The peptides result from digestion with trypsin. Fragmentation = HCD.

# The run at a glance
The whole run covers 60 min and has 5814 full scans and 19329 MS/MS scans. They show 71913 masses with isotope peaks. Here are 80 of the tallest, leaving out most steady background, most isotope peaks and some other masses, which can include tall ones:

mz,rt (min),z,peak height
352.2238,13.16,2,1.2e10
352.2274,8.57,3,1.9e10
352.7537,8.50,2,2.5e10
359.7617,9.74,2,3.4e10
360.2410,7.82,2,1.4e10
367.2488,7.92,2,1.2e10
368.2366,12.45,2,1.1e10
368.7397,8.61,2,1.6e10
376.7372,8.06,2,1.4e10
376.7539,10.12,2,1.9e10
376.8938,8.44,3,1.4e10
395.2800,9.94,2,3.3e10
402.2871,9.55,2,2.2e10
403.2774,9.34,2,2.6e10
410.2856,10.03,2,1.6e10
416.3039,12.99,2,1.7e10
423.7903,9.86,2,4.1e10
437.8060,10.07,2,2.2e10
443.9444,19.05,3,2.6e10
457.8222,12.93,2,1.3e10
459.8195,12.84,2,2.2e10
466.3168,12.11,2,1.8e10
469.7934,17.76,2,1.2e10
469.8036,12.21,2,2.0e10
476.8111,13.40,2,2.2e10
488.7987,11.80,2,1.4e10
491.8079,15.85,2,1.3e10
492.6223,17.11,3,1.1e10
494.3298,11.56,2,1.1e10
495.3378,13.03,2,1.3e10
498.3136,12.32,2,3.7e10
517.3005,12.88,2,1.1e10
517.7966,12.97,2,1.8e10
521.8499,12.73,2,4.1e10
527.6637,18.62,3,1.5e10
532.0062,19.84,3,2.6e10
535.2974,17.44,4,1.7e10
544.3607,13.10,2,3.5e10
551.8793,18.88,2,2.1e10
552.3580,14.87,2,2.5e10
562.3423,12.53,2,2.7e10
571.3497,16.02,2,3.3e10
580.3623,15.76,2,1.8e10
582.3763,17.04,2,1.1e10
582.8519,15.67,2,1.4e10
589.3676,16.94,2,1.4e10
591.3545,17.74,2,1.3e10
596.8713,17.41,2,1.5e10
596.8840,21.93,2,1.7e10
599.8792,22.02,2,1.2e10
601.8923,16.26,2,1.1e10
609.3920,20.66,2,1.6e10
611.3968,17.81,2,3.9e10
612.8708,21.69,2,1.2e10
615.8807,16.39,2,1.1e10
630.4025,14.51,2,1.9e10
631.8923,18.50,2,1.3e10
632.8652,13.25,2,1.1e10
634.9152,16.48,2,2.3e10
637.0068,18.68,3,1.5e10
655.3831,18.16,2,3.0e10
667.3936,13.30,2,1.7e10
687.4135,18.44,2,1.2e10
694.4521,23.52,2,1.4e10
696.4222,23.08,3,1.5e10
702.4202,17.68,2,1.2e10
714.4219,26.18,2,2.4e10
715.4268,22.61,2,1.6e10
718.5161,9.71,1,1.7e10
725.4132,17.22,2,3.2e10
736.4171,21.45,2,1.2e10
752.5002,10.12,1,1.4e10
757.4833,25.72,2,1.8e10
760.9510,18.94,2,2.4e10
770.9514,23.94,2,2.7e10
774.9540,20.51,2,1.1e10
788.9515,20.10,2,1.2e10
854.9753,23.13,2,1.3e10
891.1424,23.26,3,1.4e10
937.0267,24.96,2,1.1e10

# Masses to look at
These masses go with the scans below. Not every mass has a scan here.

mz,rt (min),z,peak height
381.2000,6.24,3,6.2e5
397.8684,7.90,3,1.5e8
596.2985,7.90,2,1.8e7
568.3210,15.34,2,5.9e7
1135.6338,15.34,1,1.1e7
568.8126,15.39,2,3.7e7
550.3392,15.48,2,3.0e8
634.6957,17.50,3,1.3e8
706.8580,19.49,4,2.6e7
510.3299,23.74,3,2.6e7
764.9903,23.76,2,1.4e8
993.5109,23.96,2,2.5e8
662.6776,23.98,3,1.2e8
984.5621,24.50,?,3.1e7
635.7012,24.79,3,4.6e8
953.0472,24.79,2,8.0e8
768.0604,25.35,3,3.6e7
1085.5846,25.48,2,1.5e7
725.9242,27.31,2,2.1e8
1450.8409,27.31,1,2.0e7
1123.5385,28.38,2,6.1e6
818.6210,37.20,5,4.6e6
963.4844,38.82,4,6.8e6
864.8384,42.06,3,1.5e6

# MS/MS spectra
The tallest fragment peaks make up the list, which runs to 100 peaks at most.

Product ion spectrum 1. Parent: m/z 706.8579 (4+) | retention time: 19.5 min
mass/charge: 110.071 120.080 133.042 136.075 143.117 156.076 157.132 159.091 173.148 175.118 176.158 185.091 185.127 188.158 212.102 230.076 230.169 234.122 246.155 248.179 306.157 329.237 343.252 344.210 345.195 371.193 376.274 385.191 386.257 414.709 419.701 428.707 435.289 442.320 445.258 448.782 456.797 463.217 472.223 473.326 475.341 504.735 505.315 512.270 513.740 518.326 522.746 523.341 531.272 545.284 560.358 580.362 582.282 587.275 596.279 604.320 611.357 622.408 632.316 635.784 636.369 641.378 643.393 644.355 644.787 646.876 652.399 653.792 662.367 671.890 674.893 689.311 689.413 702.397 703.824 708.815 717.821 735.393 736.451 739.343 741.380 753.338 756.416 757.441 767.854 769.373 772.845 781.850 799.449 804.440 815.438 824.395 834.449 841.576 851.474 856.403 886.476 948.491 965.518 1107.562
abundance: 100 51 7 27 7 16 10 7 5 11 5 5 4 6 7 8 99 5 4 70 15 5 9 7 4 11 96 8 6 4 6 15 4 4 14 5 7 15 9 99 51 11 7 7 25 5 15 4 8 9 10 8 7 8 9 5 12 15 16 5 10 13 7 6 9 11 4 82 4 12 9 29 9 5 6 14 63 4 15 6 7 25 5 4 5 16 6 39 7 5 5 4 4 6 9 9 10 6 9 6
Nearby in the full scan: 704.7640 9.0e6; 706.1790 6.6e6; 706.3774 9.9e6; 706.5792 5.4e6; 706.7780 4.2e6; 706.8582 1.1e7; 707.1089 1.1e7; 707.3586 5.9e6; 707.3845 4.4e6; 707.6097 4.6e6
Suggested sequence: [TMT6plex]-NSNSHSSTFDAGAGIALNDNFVK[TMT6plex]
Match confidence: 99%
Interpreted peaks: 110.071 is immonium H | 120.080 is immonium F | 157.132 is int IA-28 | 185.127 is int IA | 230.076 is int ND | 230.169 is whole tag | 344.210 is b1 | 376.274 is y1 | 385.191 is b5^2 | 419.701 is b6-18^2 | 428.707 is b6^2 | 463.217 is b7-18^2 | 472.223 is b7^2 | 475.341 is y2 | 513.740 is b8-18^2 | 522.746 is b8^2 | 545.284 is b3 | 587.275 is b9-18^2 | 596.279 is b9^2 | 604.320 is a4 | 622.408 is y3 | 632.316 is b4 | 644.787 is b10-18^2 | 653.792 is b10^2 | 689.311 is b11^2 | 708.815 is b12-18^2 | 717.821 is b12^2 | 736.451 is y4 | 741.380 is a5 | 753.338 is b13^2 | 769.373 is b5 | 772.845 is b14-18^2 | 781.850 is b14^2 | 834.449 is y5-17 | 851.474 is y5 | 856.403 is b6 | 948.491 is y6-17 | 965.518 is y6

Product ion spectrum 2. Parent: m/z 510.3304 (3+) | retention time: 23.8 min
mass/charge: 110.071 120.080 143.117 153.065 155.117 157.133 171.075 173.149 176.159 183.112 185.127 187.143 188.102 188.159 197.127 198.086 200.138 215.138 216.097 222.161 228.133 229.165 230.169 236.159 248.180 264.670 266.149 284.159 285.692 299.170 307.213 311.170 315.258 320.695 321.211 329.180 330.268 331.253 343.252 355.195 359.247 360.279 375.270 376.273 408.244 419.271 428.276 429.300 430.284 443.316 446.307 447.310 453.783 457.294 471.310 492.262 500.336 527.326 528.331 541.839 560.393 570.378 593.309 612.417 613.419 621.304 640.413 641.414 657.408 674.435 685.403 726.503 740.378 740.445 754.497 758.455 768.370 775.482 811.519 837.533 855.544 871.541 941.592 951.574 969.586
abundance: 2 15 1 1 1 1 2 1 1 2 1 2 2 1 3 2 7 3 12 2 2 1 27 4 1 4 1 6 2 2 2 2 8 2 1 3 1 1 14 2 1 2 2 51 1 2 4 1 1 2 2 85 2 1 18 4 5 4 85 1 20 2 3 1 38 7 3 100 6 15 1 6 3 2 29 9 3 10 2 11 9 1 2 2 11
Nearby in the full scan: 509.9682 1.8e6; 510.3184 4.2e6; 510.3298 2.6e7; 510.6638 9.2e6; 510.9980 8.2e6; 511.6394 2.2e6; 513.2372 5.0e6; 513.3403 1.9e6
Suggested sequence: [TMT6plex]-IQGLITNLAK[TMT6plex]
Match confidence: 99%
Interpreted peaks: 157.133 is int LA-28 | 185.127 is int LA | 187.143 is int IT-28 | 188.102 is int TN-28 | 197.127 is int IT-18 | 198.086 is int TN-18 | 200.138 is int NL-28 | 215.138 is int IT | 216.097 is int TN | 228.133 is int NL | 230.169 is whole tag | 299.170 is int QGL | 311.170 is int ITN-18 | 315.258 is a1 | 329.180 is int ITN | 343.252 is b1 | 359.247 is y1-17 | 376.273 is y1 | 429.300 is y2-18 | 430.284 is y2-17 | 443.316 is a2 | 447.310 is y2 | 471.310 is b2 | 500.336 is a3 | 528.331 is b3 | 560.393 is y3 | 613.419 is a4 | 641.414 is b4 | 657.408 is y4-17 | 674.435 is y4 | 726.503 is a5 | 754.497 is b5 | 758.455 is y5-17 | 775.482 is y5 | 837.533 is b6-18 | 855.544 is b6 | 871.541 is y6-17 | 941.592 is a7 | 951.574 is b7-18 | 969.586 is b7

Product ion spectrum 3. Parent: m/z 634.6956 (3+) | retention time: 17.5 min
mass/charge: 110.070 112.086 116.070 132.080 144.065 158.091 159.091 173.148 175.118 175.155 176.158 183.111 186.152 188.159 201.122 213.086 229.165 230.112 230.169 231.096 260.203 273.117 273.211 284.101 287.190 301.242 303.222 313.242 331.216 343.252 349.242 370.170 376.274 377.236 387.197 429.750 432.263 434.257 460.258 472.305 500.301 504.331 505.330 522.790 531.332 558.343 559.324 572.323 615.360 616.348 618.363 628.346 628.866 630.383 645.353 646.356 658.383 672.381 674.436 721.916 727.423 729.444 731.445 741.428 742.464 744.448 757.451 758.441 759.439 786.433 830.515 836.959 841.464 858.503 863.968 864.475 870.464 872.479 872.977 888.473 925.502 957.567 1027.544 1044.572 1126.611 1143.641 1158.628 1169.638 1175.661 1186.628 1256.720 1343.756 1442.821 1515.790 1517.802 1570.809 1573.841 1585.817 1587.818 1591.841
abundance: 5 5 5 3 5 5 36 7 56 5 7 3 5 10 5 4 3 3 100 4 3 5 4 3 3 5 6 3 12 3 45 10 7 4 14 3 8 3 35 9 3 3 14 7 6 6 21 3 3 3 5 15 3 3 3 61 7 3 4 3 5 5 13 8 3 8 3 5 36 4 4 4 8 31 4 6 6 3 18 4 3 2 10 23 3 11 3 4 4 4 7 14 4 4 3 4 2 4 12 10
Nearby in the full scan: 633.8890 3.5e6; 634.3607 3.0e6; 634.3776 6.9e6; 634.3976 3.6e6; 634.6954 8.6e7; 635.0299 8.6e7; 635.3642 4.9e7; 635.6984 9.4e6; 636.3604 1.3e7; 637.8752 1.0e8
Suggested sequence: [TMT6plex]-TEVSLVWNK[TMT6plex]PDR
Match confidence: 99%
Interpreted peaks: 112.086 is immonium R-17 | 158.091 is y1-17 | 159.091 is immonium W | 175.118 is y1 | 183.111 is int SL-18 | 201.122 is int SL | 213.086 is int PD | 230.169 is whole tag | 273.117 is y2-17 | 303.222 is a1 | 331.216 is b1 | 370.170 is y3-17 | 387.197 is y3 | 429.750 is y5^2 | 432.263 is a2 | 460.258 is b2 | 472.305 is int NK[TMT6plex] | 522.790 is y6^2 | 531.332 is a3 | 559.324 is b3 | 572.323 is y7^2 | 618.363 is a4 | 628.346 is b4-18 | 628.866 is y8^2 | 646.356 is b4 | 658.383 is int WNK[TMT6plex] | 672.381 is y9^2 | 721.916 is y10^2 | 727.423 is y4-17 | 731.445 is a5 | 741.428 is b5-18 | 744.448 is y4 | 757.451 is int VWNK[TMT6plex] | 758.441 is b9^2 | 759.439 is b5 | 786.433 is y11^2 | 830.515 is a6 | 841.464 is y5-17 | 858.503 is b6 | 864.475 is b11^2 | 1027.544 is y6-17 | 1126.611 is y7-17 | 1143.641 is y7 | 1158.628 is b8 | 1256.720 is y8 | 1343.756 is y9 | 1442.821 is y10

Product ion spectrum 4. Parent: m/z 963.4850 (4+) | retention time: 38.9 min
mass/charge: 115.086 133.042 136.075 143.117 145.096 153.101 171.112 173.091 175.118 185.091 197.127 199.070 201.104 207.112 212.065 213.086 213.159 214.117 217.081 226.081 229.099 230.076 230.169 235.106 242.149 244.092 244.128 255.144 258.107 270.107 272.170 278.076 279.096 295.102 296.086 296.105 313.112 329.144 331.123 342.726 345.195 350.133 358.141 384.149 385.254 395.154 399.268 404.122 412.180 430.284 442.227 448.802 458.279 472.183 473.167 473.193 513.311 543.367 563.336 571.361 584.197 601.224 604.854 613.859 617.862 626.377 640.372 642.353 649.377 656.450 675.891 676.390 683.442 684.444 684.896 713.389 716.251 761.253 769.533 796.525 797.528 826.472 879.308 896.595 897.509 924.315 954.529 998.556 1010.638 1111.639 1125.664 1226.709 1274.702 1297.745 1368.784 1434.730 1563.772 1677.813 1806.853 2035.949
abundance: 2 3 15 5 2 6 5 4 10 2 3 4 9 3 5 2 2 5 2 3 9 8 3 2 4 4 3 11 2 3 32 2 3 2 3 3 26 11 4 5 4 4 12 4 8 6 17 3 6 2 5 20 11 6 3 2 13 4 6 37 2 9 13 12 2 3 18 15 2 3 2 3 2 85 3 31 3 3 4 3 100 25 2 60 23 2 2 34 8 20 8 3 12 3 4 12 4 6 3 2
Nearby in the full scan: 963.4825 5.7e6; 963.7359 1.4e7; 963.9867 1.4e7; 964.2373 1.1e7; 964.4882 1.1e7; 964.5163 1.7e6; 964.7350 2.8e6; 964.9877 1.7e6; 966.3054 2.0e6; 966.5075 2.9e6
Suggested sequence: [TMT6plex]-DLILLVNDTAAVAYDPMENEC[Carbamidomethyl]YLTALAEQIPR
Match confidence: 99%
Interpreted peaks: 133.042 is immonium C(cam) | 136.075 is immonium Y | 143.117 is int AV-28 | 145.096 is int TA-28 | 171.112 is int AV | 173.091 is int TA | 175.118 is y1 | 185.091 is int DP-28 | 199.070 is int DT-18 | 201.104 is int PM-28 | 207.112 is int AY-28 | 213.086 is int DP | 213.159 is int LV | 214.117 is int VN | 217.081 is int DT | 226.081 is int EN-18 | 229.099 is int PM | 230.076 is int ND | 230.169 is whole tag | 235.106 is int AY | 242.149 is int QI | 244.092 is int EN | 244.128 is int TAA | 255.144 is y2-17 | 258.107 is int EQ | 272.170 is y2 | 279.096 is int YD | 313.112 is int NDT-18 | 329.144 is int VND | 331.123 is int NDT | 345.195 is b1 | 350.133 is int AYD | 358.141 is int PME | 385.254 is y3 | 404.122 is int NEC[Carbamidomethyl] | 430.284 is a2 | 442.227 is int LVND | 458.279 is b2 | 472.183 is int PMEN | 473.167 is int DPME | 513.311 is y4 | 543.367 is a3 | 571.361 is b3 | 601.224 is int PMENE | 642.353 is y5 | 656.450 is a4 | 684.444 is b4 | 713.389 is y6 | 761.253 is int PMENEC[Carbamidomethyl] | 769.533 is a5 | 797.528 is b5 | 826.472 is y7 | 896.595 is b6 | 897.509 is y8 | 998.556 is y9 | 1010.638 is b7 | 1111.639 is y10 | 1125.664 is b8 | 1226.709 is b9 | 1274.702 is y11 | 1297.745 is b10 | 1368.784 is b11 | 1434.730 is y12 | 1563.772 is y13 | 1677.813 is y14 | 1806.853 is y15

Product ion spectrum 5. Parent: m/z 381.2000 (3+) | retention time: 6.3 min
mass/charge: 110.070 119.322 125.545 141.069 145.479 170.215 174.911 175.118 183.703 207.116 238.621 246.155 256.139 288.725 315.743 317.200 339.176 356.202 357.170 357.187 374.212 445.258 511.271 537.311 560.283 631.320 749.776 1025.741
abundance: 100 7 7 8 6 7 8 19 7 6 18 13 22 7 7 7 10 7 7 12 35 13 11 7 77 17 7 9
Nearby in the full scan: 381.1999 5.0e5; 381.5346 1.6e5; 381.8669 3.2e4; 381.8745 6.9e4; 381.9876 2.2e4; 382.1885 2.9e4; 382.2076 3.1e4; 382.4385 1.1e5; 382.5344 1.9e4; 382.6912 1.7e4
Suggested sequence: [TMT6plex]-SAGDAHQAR
Match confidence: 99%
Interpreted peaks: 110.070 is immonium H | 175.118 is y1 | 246.155 is y2 | 256.139 is y4^2 | 317.200 is b1 | 356.202 is y3-18 | 357.187 is y3-17 | 374.212 is y3 | 445.258 is b3 | 511.271 is y4 | 560.283 is b4 | 631.320 is b5

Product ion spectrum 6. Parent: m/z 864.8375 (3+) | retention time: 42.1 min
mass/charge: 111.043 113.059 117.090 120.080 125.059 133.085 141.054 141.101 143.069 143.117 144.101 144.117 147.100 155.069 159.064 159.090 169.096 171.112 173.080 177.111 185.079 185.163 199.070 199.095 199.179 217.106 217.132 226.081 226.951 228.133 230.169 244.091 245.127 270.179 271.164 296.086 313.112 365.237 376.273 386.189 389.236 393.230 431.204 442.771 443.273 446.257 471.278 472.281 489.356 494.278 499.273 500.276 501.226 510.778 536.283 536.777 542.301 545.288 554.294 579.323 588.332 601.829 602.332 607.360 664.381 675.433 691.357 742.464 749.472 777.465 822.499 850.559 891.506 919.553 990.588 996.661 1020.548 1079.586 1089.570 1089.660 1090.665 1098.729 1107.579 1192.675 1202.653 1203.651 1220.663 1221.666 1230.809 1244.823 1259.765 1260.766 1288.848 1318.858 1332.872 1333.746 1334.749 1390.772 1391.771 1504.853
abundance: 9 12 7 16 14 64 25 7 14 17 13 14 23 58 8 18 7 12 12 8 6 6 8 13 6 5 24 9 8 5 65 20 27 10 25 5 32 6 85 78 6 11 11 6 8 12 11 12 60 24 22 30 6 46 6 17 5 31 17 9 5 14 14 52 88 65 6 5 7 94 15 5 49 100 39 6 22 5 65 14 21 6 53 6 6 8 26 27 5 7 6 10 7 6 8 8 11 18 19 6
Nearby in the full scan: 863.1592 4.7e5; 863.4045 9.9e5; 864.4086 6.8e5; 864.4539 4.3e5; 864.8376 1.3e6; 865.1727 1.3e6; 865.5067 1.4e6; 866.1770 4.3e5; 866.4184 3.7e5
Suggested sequence: [TMT6plex]-YTIGLNESLLGIVAPFWLK[TMT6plex]
Match confidence: 99%
Interpreted peaks: 120.080 is immonium F | 141.101 is int AP-28 | 143.117 is int IG-28 | 159.090 is immonium W | 169.096 is int AP | 171.112 is int IG | 217.132 is int PF-28 | 226.081 is int NE-18 | 228.133 is int LN | 230.169 is whole tag | 244.091 is int NE | 245.127 is int PF | 270.179 is int GIV | 365.237 is a1 | 376.273 is y1 | 393.230 is b1 | 431.204 is int PFW | 489.356 is y2 | 494.278 is b2 | 607.360 is b3 | 664.381 is b4 | 675.433 is y3 | 749.472 is a5 | 777.465 is b5 | 822.499 is y4 | 891.506 is b6 | 919.553 is y5 | 990.588 is y6 | 1020.548 is b7 | 1079.586 is a8 | 1089.570 is b8-18 | 1089.660 is y7 | 1107.579 is b8 | 1192.675 is a9 | 1202.653 is b9-18 | 1203.651 is b9-18 isotope | 1220.663 is b9 | 1221.666 is b9 isotope | 1259.765 is y9 | 1333.746 is b10 | 1334.749 is b10 isotope | 1390.772 is b11 | 1391.771 is b11 isotope

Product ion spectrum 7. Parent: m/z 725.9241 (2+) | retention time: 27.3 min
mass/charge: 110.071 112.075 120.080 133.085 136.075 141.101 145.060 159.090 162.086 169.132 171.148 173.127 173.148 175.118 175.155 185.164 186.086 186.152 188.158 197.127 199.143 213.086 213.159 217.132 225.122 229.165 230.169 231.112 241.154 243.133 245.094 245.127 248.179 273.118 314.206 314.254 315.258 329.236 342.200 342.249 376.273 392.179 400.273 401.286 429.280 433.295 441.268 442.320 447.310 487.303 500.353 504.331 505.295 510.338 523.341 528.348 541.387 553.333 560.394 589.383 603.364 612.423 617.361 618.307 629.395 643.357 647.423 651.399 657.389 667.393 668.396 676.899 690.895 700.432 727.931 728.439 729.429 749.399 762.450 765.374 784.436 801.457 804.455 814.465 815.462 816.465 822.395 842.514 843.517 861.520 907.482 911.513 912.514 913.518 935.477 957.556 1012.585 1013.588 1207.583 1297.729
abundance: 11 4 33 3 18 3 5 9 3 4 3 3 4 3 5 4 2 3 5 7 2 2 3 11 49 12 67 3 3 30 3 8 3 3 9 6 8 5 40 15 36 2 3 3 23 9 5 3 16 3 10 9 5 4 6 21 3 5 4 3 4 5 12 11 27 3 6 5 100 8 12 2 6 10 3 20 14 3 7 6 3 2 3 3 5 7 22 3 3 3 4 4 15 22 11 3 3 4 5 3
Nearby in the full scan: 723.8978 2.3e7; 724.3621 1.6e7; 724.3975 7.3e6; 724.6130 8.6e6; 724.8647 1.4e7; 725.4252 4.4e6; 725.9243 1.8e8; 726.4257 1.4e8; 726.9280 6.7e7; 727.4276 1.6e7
Suggested sequence: [Acetyl]-SLVVVPFYQK[TMT6plex]
Match confidence: 99%
Interpreted peaks: 120.080 is immonium F | 136.075 is immonium Y | 225.122 is b2-18 | 230.169 is whole tag | 243.133 is b2 | 314.206 is a3 | 342.200 is b3 | 376.273 is y1 | 441.268 is b4 | 487.303 is y2-17 | 504.331 is y2 | 667.393 is y3 | 814.465 is y4 | 911.513 is y5

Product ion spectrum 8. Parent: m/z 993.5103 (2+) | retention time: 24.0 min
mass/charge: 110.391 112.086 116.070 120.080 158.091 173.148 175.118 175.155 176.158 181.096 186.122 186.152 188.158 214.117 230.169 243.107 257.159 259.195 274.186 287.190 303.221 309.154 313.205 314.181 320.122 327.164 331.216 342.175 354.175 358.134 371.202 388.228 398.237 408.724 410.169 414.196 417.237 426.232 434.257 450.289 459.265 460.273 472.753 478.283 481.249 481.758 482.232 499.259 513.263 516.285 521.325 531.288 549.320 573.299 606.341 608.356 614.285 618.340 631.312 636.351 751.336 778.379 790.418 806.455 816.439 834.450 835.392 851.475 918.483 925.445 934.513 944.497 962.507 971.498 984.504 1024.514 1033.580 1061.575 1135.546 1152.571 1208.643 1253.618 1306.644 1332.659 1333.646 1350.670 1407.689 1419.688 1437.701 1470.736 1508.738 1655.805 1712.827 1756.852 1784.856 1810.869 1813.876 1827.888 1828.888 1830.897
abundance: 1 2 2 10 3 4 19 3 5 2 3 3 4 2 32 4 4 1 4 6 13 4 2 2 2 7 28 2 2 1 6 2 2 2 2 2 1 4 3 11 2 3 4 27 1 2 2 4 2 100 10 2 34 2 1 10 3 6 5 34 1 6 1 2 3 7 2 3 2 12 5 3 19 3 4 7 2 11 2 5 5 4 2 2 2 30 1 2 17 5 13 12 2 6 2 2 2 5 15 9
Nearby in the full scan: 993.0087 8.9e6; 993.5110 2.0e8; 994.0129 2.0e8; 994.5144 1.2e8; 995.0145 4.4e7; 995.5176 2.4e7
Suggested sequence: [TMT6plex]-TFASPTQVFFDGANVR
Match confidence: 99%
Interpreted peaks: 112.086 is immonium R-17 | 120.080 is immonium F | 158.091 is y1-17 | 175.118 is y1 | 186.122 is int NV-28 | 214.117 is int NV | 230.169 is whole tag | 243.107 is int GAN | 257.159 is y2-17 | 274.186 is y2 | 303.221 is a1 | 309.154 is int PTQ-18 | 320.122 is int FDG | 327.164 is int PTQ | 331.216 is b1 | 342.175 is int GANV | 358.134 is int DGAN | 371.202 is y3-17 | 388.228 is y3 | 410.169 is int FFD | 414.196 is int SPTQ | 426.232 is int PTQV | 450.289 is a2 | 459.265 is y4 | 460.273 is b2-18 | 478.283 is b2 | 499.259 is y5-17 | 516.285 is y5 | 521.325 is a3 | 549.320 is b3 | 573.299 is int PTQVF | 608.356 is a4 | 614.285 is y6-17 | 618.340 is b4-18 | 631.312 is y6 | 636.351 is b4 | 778.379 is y7 | 806.455 is a6 | 816.439 is b6-18 | 834.450 is b6 | 925.445 is y8 | 934.513 is a7 | 944.497 is b7-18 | 962.507 is b7 | 984.504 is precursor-18^2 | 1024.514 is y9 | 1033.580 is a8 | 1061.575 is b8 | 1135.546 is y10-17 | 1152.571 is y10 | 1208.643 is b9 | 1253.618 is y11 | 1332.659 is y12-18 | 1333.646 is y12-17 | 1350.670 is y12 | 1419.688 is y13-18 | 1437.701 is y13 | 1470.736 is b11 | 1508.738 is y14 | 1655.805 is y15 | 1712.827 is b14

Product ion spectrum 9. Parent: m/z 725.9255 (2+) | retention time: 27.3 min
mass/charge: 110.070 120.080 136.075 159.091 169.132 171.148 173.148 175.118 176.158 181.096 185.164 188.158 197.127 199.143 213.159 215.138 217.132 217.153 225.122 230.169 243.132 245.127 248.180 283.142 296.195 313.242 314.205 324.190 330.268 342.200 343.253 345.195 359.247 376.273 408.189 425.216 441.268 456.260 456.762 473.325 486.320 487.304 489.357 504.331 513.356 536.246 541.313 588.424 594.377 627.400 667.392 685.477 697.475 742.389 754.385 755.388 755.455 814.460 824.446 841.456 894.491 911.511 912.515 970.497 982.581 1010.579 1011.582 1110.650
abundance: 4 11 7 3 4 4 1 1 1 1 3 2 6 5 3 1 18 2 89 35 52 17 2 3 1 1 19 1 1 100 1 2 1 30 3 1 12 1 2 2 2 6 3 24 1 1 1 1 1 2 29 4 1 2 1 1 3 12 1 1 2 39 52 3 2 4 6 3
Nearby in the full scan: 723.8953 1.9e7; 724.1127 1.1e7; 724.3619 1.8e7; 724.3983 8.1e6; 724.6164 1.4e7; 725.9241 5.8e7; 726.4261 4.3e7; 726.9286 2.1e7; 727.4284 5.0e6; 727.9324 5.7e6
Same precursor as scan 7 and at about the same time. Recurring here: scan 7's b2, b3, b4, y1, y2, y3, y4 and y5.
Suggested sequence: [Acetyl]-SLVVVPFYQK[TMT6plex]
Match confidence: 99%
Interpreted peaks: 120.080 is immonium F | 136.075 is immonium Y | 169.132 is int VP-28 | 171.148 is int VV-28 | 185.164 is int LV-28 | 197.127 is int VP | 199.143 is int VV | 213.159 is int LV | 215.138 is a2 | 217.132 is int PF-28 | 225.122 is b2-18 | 230.169 is whole tag | 243.132 is b2 | 245.127 is int PF | 296.195 is int VVP | 314.205 is a3 | 324.190 is b3-18 | 342.200 is b3 | 359.247 is y1-17 | 376.273 is y1 | 408.189 is int PFY | 441.268 is b4 | 456.260 is y5^2 | 486.320 is y2-18 | 487.304 is y2-17 | 504.331 is y2 | 536.246 is int PFYQ | 667.392 is y3 | 814.460 is y4 | 894.491 is y5-17 | 911.511 is y5 | 1010.579 is y6

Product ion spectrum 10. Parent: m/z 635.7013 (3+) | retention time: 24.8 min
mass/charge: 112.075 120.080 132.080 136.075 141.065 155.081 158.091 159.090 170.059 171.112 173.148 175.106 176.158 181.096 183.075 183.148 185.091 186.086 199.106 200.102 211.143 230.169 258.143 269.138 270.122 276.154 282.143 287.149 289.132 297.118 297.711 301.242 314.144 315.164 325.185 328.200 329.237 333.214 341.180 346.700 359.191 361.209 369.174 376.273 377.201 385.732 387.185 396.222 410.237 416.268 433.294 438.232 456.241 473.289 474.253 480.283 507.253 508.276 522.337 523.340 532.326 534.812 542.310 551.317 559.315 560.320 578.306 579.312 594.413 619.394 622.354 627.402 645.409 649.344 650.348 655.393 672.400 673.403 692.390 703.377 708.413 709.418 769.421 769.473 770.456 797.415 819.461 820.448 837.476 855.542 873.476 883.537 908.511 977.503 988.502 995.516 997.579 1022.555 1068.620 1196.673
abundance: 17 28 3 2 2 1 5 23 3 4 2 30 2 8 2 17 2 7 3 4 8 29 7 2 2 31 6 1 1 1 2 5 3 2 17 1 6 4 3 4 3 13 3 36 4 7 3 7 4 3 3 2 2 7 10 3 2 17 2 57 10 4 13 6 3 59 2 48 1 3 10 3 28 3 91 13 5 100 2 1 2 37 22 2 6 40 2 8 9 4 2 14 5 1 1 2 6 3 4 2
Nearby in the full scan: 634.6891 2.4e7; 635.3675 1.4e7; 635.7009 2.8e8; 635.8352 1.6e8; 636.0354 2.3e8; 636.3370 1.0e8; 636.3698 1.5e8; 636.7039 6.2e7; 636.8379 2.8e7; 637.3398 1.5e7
Suggested sequence: [TMT6plex]-VSGSLPINAQWFK[TMT6plex]
Match confidence: 99%
Interpreted peaks: 120.080 is immonium F | 158.091 is int NA-28 | 159.090 is immonium W | 183.148 is int LP-28 | 186.086 is int NA | 200.102 is int AQ | 211.143 is int LP | 230.169 is whole tag | 258.143 is int GSL | 301.242 is a1 | 314.144 is int NAQ | 325.185 is int PIN | 329.237 is b1 | 346.700 is y3-17^2 | 376.273 is y1 | 396.222 is int PINA | 416.268 is b2 | 473.289 is b3 | 523.340 is y2 | 532.326 is a4 | 542.310 is b4-18 | 560.320 is b4 | 645.409 is a5 | 655.393 is b5-18 | 673.403 is b5 | 692.390 is y3-17 | 709.418 is y3 | 770.456 is b6 | 819.461 is y4-18 | 820.448 is y4-17 | 837.476 is y4 | 855.542 is a7 | 883.537 is b7 | 908.511 is y5 | 997.579 is b8 | 1022.555 is y6 | 1068.620 is b9 | 1196.673 is b10

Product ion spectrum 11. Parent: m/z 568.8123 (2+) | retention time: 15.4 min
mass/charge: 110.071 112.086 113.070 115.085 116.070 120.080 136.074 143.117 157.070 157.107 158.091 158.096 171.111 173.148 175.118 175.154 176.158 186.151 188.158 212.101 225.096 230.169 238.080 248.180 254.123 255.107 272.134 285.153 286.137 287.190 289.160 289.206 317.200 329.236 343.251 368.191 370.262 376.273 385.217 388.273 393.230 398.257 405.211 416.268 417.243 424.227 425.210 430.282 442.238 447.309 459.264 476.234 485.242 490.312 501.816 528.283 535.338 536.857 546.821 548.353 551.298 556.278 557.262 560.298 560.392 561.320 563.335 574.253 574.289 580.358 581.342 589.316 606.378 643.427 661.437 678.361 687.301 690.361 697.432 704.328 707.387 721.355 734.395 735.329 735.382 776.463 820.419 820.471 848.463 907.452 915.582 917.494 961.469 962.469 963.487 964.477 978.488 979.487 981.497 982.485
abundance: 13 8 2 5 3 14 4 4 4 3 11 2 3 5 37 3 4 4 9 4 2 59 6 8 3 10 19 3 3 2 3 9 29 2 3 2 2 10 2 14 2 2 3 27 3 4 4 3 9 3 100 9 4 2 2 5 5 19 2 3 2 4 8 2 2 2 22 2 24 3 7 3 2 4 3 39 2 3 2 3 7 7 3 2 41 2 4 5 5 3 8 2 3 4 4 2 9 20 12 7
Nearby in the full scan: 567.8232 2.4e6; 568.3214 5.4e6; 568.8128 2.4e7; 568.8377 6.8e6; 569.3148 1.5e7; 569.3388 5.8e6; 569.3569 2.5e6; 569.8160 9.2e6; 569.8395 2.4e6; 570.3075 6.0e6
Suggested sequence: [TMT6plex]-SVFN[Deamidated]GLNR
Match confidence: 99%
Interpreted peaks: 112.086 is immonium R-17 | 120.080 is immonium F | 143.117 is int GL-28 | 157.107 is y1-18 | 158.091 is y1-17 | 171.111 is int GL | 175.118 is y1 | 230.169 is whole tag | 272.134 is y2-17 | 285.153 is int GLN | 286.137 is int N[Deamidated]GL | 289.160 is y2 | 289.206 is a1 | 317.200 is b1 | 385.217 is y3-17 | 388.273 is a2 | 398.257 is b2-18 | 416.268 is b2 | 442.238 is y4-17 | 459.264 is y4 | 535.338 is a3 | 557.262 is y5-17 | 560.298 is precursor-17^2 | 563.335 is b3 | 574.289 is y5 | 678.361 is b4 | 704.328 is y6-17 | 707.387 is a5 | 721.355 is y6 | 735.382 is b5 | 820.419 is y7 | 820.471 is a6 | 848.463 is b6

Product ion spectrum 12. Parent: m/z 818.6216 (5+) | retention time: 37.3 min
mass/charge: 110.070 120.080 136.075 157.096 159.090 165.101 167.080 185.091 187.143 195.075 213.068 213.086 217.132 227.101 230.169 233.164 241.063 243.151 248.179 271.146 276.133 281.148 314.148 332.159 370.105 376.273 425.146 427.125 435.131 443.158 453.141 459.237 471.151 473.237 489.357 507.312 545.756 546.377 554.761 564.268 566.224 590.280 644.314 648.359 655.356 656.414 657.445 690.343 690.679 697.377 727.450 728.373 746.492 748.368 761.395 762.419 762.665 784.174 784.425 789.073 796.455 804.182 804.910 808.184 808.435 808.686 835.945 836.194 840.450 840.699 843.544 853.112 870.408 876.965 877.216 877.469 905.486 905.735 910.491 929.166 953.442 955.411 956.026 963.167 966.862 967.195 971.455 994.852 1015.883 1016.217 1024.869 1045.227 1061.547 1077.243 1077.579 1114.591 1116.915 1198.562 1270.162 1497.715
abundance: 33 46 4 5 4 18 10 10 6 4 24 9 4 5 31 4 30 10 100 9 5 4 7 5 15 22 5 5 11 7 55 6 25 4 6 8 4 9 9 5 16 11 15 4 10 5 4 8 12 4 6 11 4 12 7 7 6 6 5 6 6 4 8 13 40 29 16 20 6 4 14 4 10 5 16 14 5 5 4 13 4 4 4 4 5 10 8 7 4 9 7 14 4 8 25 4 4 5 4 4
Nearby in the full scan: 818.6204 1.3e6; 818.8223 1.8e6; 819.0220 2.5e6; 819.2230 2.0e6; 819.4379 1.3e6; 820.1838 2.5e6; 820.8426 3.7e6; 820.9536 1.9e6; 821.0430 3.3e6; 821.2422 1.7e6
Suggested sequence: [TMT6plex]-NDANPETHAFVTSPEIVTALAIAGTLK[TMT6plex]FNPETDF
Match confidence: 60%
Interpreted peaks: 110.070 is immonium H | 120.080 is immonium F | 230.169 is whole tag | 459.237 is b2 | 545.756 is b8-18^2 | 554.761 is b8^2 | 590.280 is b9^2 | 644.314 is b4 | 870.408 is b6 | 876.965 is y14^2 | 953.442 is b7-18 | 971.455 is b7 | 1116.915 is y29^3

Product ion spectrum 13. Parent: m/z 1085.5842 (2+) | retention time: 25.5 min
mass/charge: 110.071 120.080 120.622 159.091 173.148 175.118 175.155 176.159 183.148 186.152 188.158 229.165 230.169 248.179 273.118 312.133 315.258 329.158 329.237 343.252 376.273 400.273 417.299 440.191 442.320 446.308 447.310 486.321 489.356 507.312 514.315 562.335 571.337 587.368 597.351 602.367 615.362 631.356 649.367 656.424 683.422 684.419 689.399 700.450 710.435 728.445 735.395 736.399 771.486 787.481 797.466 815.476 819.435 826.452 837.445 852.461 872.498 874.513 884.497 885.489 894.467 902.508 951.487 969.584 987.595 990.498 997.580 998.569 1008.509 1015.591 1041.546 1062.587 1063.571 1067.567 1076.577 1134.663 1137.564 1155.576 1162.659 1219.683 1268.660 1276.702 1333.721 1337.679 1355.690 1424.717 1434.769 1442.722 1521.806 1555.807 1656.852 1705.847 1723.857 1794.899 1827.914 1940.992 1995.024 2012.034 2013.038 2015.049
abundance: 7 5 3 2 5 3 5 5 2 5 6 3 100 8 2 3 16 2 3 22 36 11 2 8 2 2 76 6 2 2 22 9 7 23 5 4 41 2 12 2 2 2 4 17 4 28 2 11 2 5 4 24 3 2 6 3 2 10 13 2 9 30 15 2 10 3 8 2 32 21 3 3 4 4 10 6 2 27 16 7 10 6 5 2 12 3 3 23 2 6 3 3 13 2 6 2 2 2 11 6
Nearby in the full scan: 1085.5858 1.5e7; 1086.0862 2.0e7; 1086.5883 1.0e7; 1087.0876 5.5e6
Suggested sequence: [TMT6plex]-LGNTISSLFGGGTSSDAK[TMT6plex]
Match confidence: 99%
Interpreted peaks: 120.080 is immonium F | 230.169 is whole tag | 273.118 is int GNT | 315.258 is a1 | 343.252 is b1 | 376.273 is y1 | 400.273 is b2 | 447.310 is y2 | 486.321 is a3 | 514.315 is b3 | 562.335 is y3 | 587.368 is a4 | 597.351 is b4-18 | 615.362 is b4 | 631.356 is y4-18 | 649.367 is y4 | 700.450 is a5 | 710.435 is b5-18 | 728.445 is b5 | 736.399 is y5 | 787.481 is a6 | 797.466 is b6-18 | 815.476 is b6 | 819.435 is y6-18 | 837.445 is y6 | 874.513 is a7 | 884.497 is b7-18 | 885.489 is b7-17 | 894.467 is y7 | 902.508 is b7 | 951.487 is y8 | 987.595 is a8 | 990.498 is y9-18 | 997.580 is b8-18 | 998.569 is b8-17 | 1008.509 is y9 | 1015.591 is b8 | 1076.577 is precursor-18^2 | 1134.663 is a9 | 1137.564 is y10-18 | 1155.576 is y10 | 1162.659 is b9 | 1219.683 is b10 | 1268.660 is y11 | 1276.702 is b11 | 1333.721 is b12 | 1337.679 is y12-18 | 1355.690 is y12 | 1424.717 is y13-18 | 1434.769 is b13 | 1442.722 is y13 | 1521.806 is b14 | 1555.807 is y14 | 1656.852 is y15 | 1705.847 is b16-18 | 1723.857 is b16 | 1794.899 is b17 | 1827.914 is y17

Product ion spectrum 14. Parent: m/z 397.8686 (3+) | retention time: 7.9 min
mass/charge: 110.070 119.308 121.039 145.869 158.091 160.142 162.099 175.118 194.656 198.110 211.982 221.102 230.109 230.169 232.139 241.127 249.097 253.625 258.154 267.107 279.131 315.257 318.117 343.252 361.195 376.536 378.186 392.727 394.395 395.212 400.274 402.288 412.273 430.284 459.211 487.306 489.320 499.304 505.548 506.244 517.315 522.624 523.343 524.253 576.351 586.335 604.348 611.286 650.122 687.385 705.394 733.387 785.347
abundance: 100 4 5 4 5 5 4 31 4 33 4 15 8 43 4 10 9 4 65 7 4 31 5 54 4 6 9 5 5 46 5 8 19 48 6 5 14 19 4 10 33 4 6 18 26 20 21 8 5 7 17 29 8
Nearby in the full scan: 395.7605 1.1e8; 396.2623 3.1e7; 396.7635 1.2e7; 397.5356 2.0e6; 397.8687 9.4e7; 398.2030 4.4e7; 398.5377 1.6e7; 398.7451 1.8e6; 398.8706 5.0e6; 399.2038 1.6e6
Suggested sequence: [TMT6plex]-ISSSEHM[Oxidation]R
Match confidence: 98%
Interpreted peaks: 110.070 is immonium H | 158.091 is y1-17 | 175.118 is y1 | 198.110 is y3-64^2 | 230.109 is y3^2 | 230.169 is whole tag | 249.097 is int EH-18 | 258.154 is y2-64 | 267.107 is int EH | 315.257 is a1 | 343.252 is b1 | 376.536 is precursor-64^3 | 395.212 is y3-64 | 402.288 is a2 | 412.273 is b2-18 | 430.284 is b2 | 459.211 is y3 | 489.320 is a3 | 499.304 is b3-18 | 517.315 is b3 | 524.253 is y4-64 | 576.351 is a4 | 586.335 is b4-18 | 604.348 is b4 | 611.286 is y5-64 | 705.394 is a5 | 733.387 is b5 | 785.347 is y7-64

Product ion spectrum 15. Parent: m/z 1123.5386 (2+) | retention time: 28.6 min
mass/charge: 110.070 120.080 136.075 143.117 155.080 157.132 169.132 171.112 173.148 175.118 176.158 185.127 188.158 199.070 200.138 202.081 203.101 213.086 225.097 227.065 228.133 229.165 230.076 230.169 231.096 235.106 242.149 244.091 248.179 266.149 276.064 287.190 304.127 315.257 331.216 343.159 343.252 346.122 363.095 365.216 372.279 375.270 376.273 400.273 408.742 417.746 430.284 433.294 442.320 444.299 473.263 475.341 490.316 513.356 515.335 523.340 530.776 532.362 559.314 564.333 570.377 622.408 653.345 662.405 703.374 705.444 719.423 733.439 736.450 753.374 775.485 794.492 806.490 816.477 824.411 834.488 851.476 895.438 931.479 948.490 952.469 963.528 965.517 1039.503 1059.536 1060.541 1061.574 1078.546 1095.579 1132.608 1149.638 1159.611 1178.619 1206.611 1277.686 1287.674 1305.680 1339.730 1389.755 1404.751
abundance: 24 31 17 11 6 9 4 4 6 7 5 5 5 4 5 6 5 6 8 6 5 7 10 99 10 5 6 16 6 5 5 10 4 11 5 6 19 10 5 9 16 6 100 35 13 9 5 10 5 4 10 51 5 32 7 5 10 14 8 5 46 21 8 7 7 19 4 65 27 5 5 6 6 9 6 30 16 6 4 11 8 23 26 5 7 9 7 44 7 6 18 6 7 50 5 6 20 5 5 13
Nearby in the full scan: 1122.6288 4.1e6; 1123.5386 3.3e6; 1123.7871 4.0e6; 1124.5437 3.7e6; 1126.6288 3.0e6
Suggested sequence: [TMT6plex]-GILGYTEDQVVSC[Carbamidomethyl]NFNSN
Match confidence: 90%
Interpreted peaks: 120.080 is immonium F | 136.075 is immonium Y | 202.081 is y2-18 | 230.169 is whole tag | 287.190 is b1 | 343.159 is int DQV | 346.122 is int TED | 372.279 is a2 | 400.273 is b2 | 513.356 is b3 | 570.377 is b4 | 705.444 is a5 | 733.439 is b5 | 806.490 is a6 | 816.477 is b6-18 | 834.488 is b6 | 963.528 is b7 | 1060.541 is b8-18 | 1078.546 is b8 | 1178.619 is a9 | 1206.611 is b9 | 1277.686 is a10 | 1287.674 is b10-18 | 1305.680 is b10 | 1404.751 is b11

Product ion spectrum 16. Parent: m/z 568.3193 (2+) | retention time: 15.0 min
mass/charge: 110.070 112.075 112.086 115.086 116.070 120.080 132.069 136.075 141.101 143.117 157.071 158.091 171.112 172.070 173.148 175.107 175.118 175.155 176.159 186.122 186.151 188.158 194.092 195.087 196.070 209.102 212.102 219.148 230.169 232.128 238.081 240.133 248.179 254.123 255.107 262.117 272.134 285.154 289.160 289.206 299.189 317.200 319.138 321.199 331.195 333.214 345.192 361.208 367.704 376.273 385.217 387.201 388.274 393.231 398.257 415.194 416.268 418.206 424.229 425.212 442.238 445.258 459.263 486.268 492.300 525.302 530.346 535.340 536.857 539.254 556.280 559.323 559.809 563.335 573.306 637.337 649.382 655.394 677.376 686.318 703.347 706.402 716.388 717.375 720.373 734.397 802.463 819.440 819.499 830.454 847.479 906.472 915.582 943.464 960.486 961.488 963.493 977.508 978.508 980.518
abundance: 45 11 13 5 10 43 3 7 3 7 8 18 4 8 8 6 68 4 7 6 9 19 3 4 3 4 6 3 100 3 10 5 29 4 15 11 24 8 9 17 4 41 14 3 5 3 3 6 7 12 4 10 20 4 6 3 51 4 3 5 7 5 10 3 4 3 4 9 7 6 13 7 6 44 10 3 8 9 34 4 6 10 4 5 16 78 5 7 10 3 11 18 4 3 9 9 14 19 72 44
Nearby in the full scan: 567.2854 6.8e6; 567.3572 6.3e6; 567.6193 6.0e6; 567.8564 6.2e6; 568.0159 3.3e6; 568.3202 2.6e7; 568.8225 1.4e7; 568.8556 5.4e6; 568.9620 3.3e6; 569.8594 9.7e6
Against scan 11, this peptide measures about 0.99 Da lighter. Shared peaks include scan 11's b1, b2, b3, y1, y2 and y4. Shifted by that mass: that scan's b4 to 677.376, b5 to 734.397, b6 to 847.479, y5 to 573.306, y6 to 720.373.
Suggested sequence: [TMT6plex]-SVFNGLNR
Match confidence: 99%
Interpreted peaks: 112.086 is immonium R-17 | 120.080 is immonium F | 143.117 is int GL-28 | 158.091 is y1-17 | 171.112 is int GL | 172.070 is int NG | 175.118 is y1 | 230.169 is whole tag | 262.117 is int FN | 272.134 is y2-17 | 285.154 is int NGL | 289.160 is y2 | 289.206 is a1 | 317.200 is b1 | 319.138 is int FNG | 385.217 is y3-17 | 388.274 is a2 | 398.257 is b2-18 | 416.268 is b2 | 418.206 is int VFNG | 442.238 is y4-17 | 459.263 is y4 | 535.340 is a3 | 556.280 is y5-17 | 559.809 is precursor-17^2 | 563.335 is b3 | 573.306 is y5 | 649.382 is a4 | 677.376 is b4 | 703.347 is y6-17 | 706.402 is a5 | 716.388 is b5-18 | 717.375 is b5-17 | 720.373 is y6 | 734.397 is b5 | 819.440 is y7 | 830.454 is b6-17 | 847.479 is b6

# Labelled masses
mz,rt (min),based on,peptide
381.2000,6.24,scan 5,[TMT6plex]-SAGDAHQAR
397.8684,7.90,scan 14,[TMT6plex]-ISSSEHM[Oxidation]R
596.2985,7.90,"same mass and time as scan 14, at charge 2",[TMT6plex]-ISSSEHM[Oxidation]R
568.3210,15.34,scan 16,[TMT6plex]-SVFNGLNR
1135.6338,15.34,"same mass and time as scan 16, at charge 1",[TMT6plex]-SVFNGLNR
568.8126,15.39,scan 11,[TMT6plex]-SVFN[Deamidated]GLNR
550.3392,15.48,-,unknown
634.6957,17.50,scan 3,[TMT6plex]-TEVSLVWNK[TMT6plex]PDR
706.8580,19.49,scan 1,[TMT6plex]-NSNSHSSTFDAGAGIALNDNFVK[TMT6plex]
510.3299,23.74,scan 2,[TMT6plex]-IQGLITNLAK[TMT6plex]
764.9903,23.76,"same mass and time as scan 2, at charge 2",[TMT6plex]-IQGLITNLAK[TMT6plex]
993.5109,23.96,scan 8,[TMT6plex]-TFASPTQVFFDGANVR
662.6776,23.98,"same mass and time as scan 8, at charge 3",[TMT6plex]-TFASPTQVFFDGANVR
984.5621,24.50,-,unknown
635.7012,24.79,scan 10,[TMT6plex]-VSGSLPINAQWFK[TMT6plex]
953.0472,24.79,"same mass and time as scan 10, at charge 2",[TMT6plex]-VSGSLPINAQWFK[TMT6plex]
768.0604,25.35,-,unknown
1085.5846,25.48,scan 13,[TMT6plex]-LGNTISSLFGGGTSSDAK[TMT6plex]
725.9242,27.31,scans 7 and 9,[Acetyl]-SLVVVPFYQK[TMT6plex]
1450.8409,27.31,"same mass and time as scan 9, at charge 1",[Acetyl]-SLVVVPFYQK[TMT6plex]
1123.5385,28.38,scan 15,[TMT6plex]-GILGYTEDQVVSC[Carbamidomethyl]NFNSN
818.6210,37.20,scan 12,[TMT6plex]-NDANPETHAFVTSPEIVTALAIAGTLK[TMT6plex]FNPETDF (uncertain)
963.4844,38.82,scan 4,[TMT6plex]-DLILLVNDTAAVAYDPMENEC[Carbamidomethyl]YLTALAEQIPR
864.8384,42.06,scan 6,[TMT6plex]-YTIGLNESLLGIVAPFWLK[TMT6plex]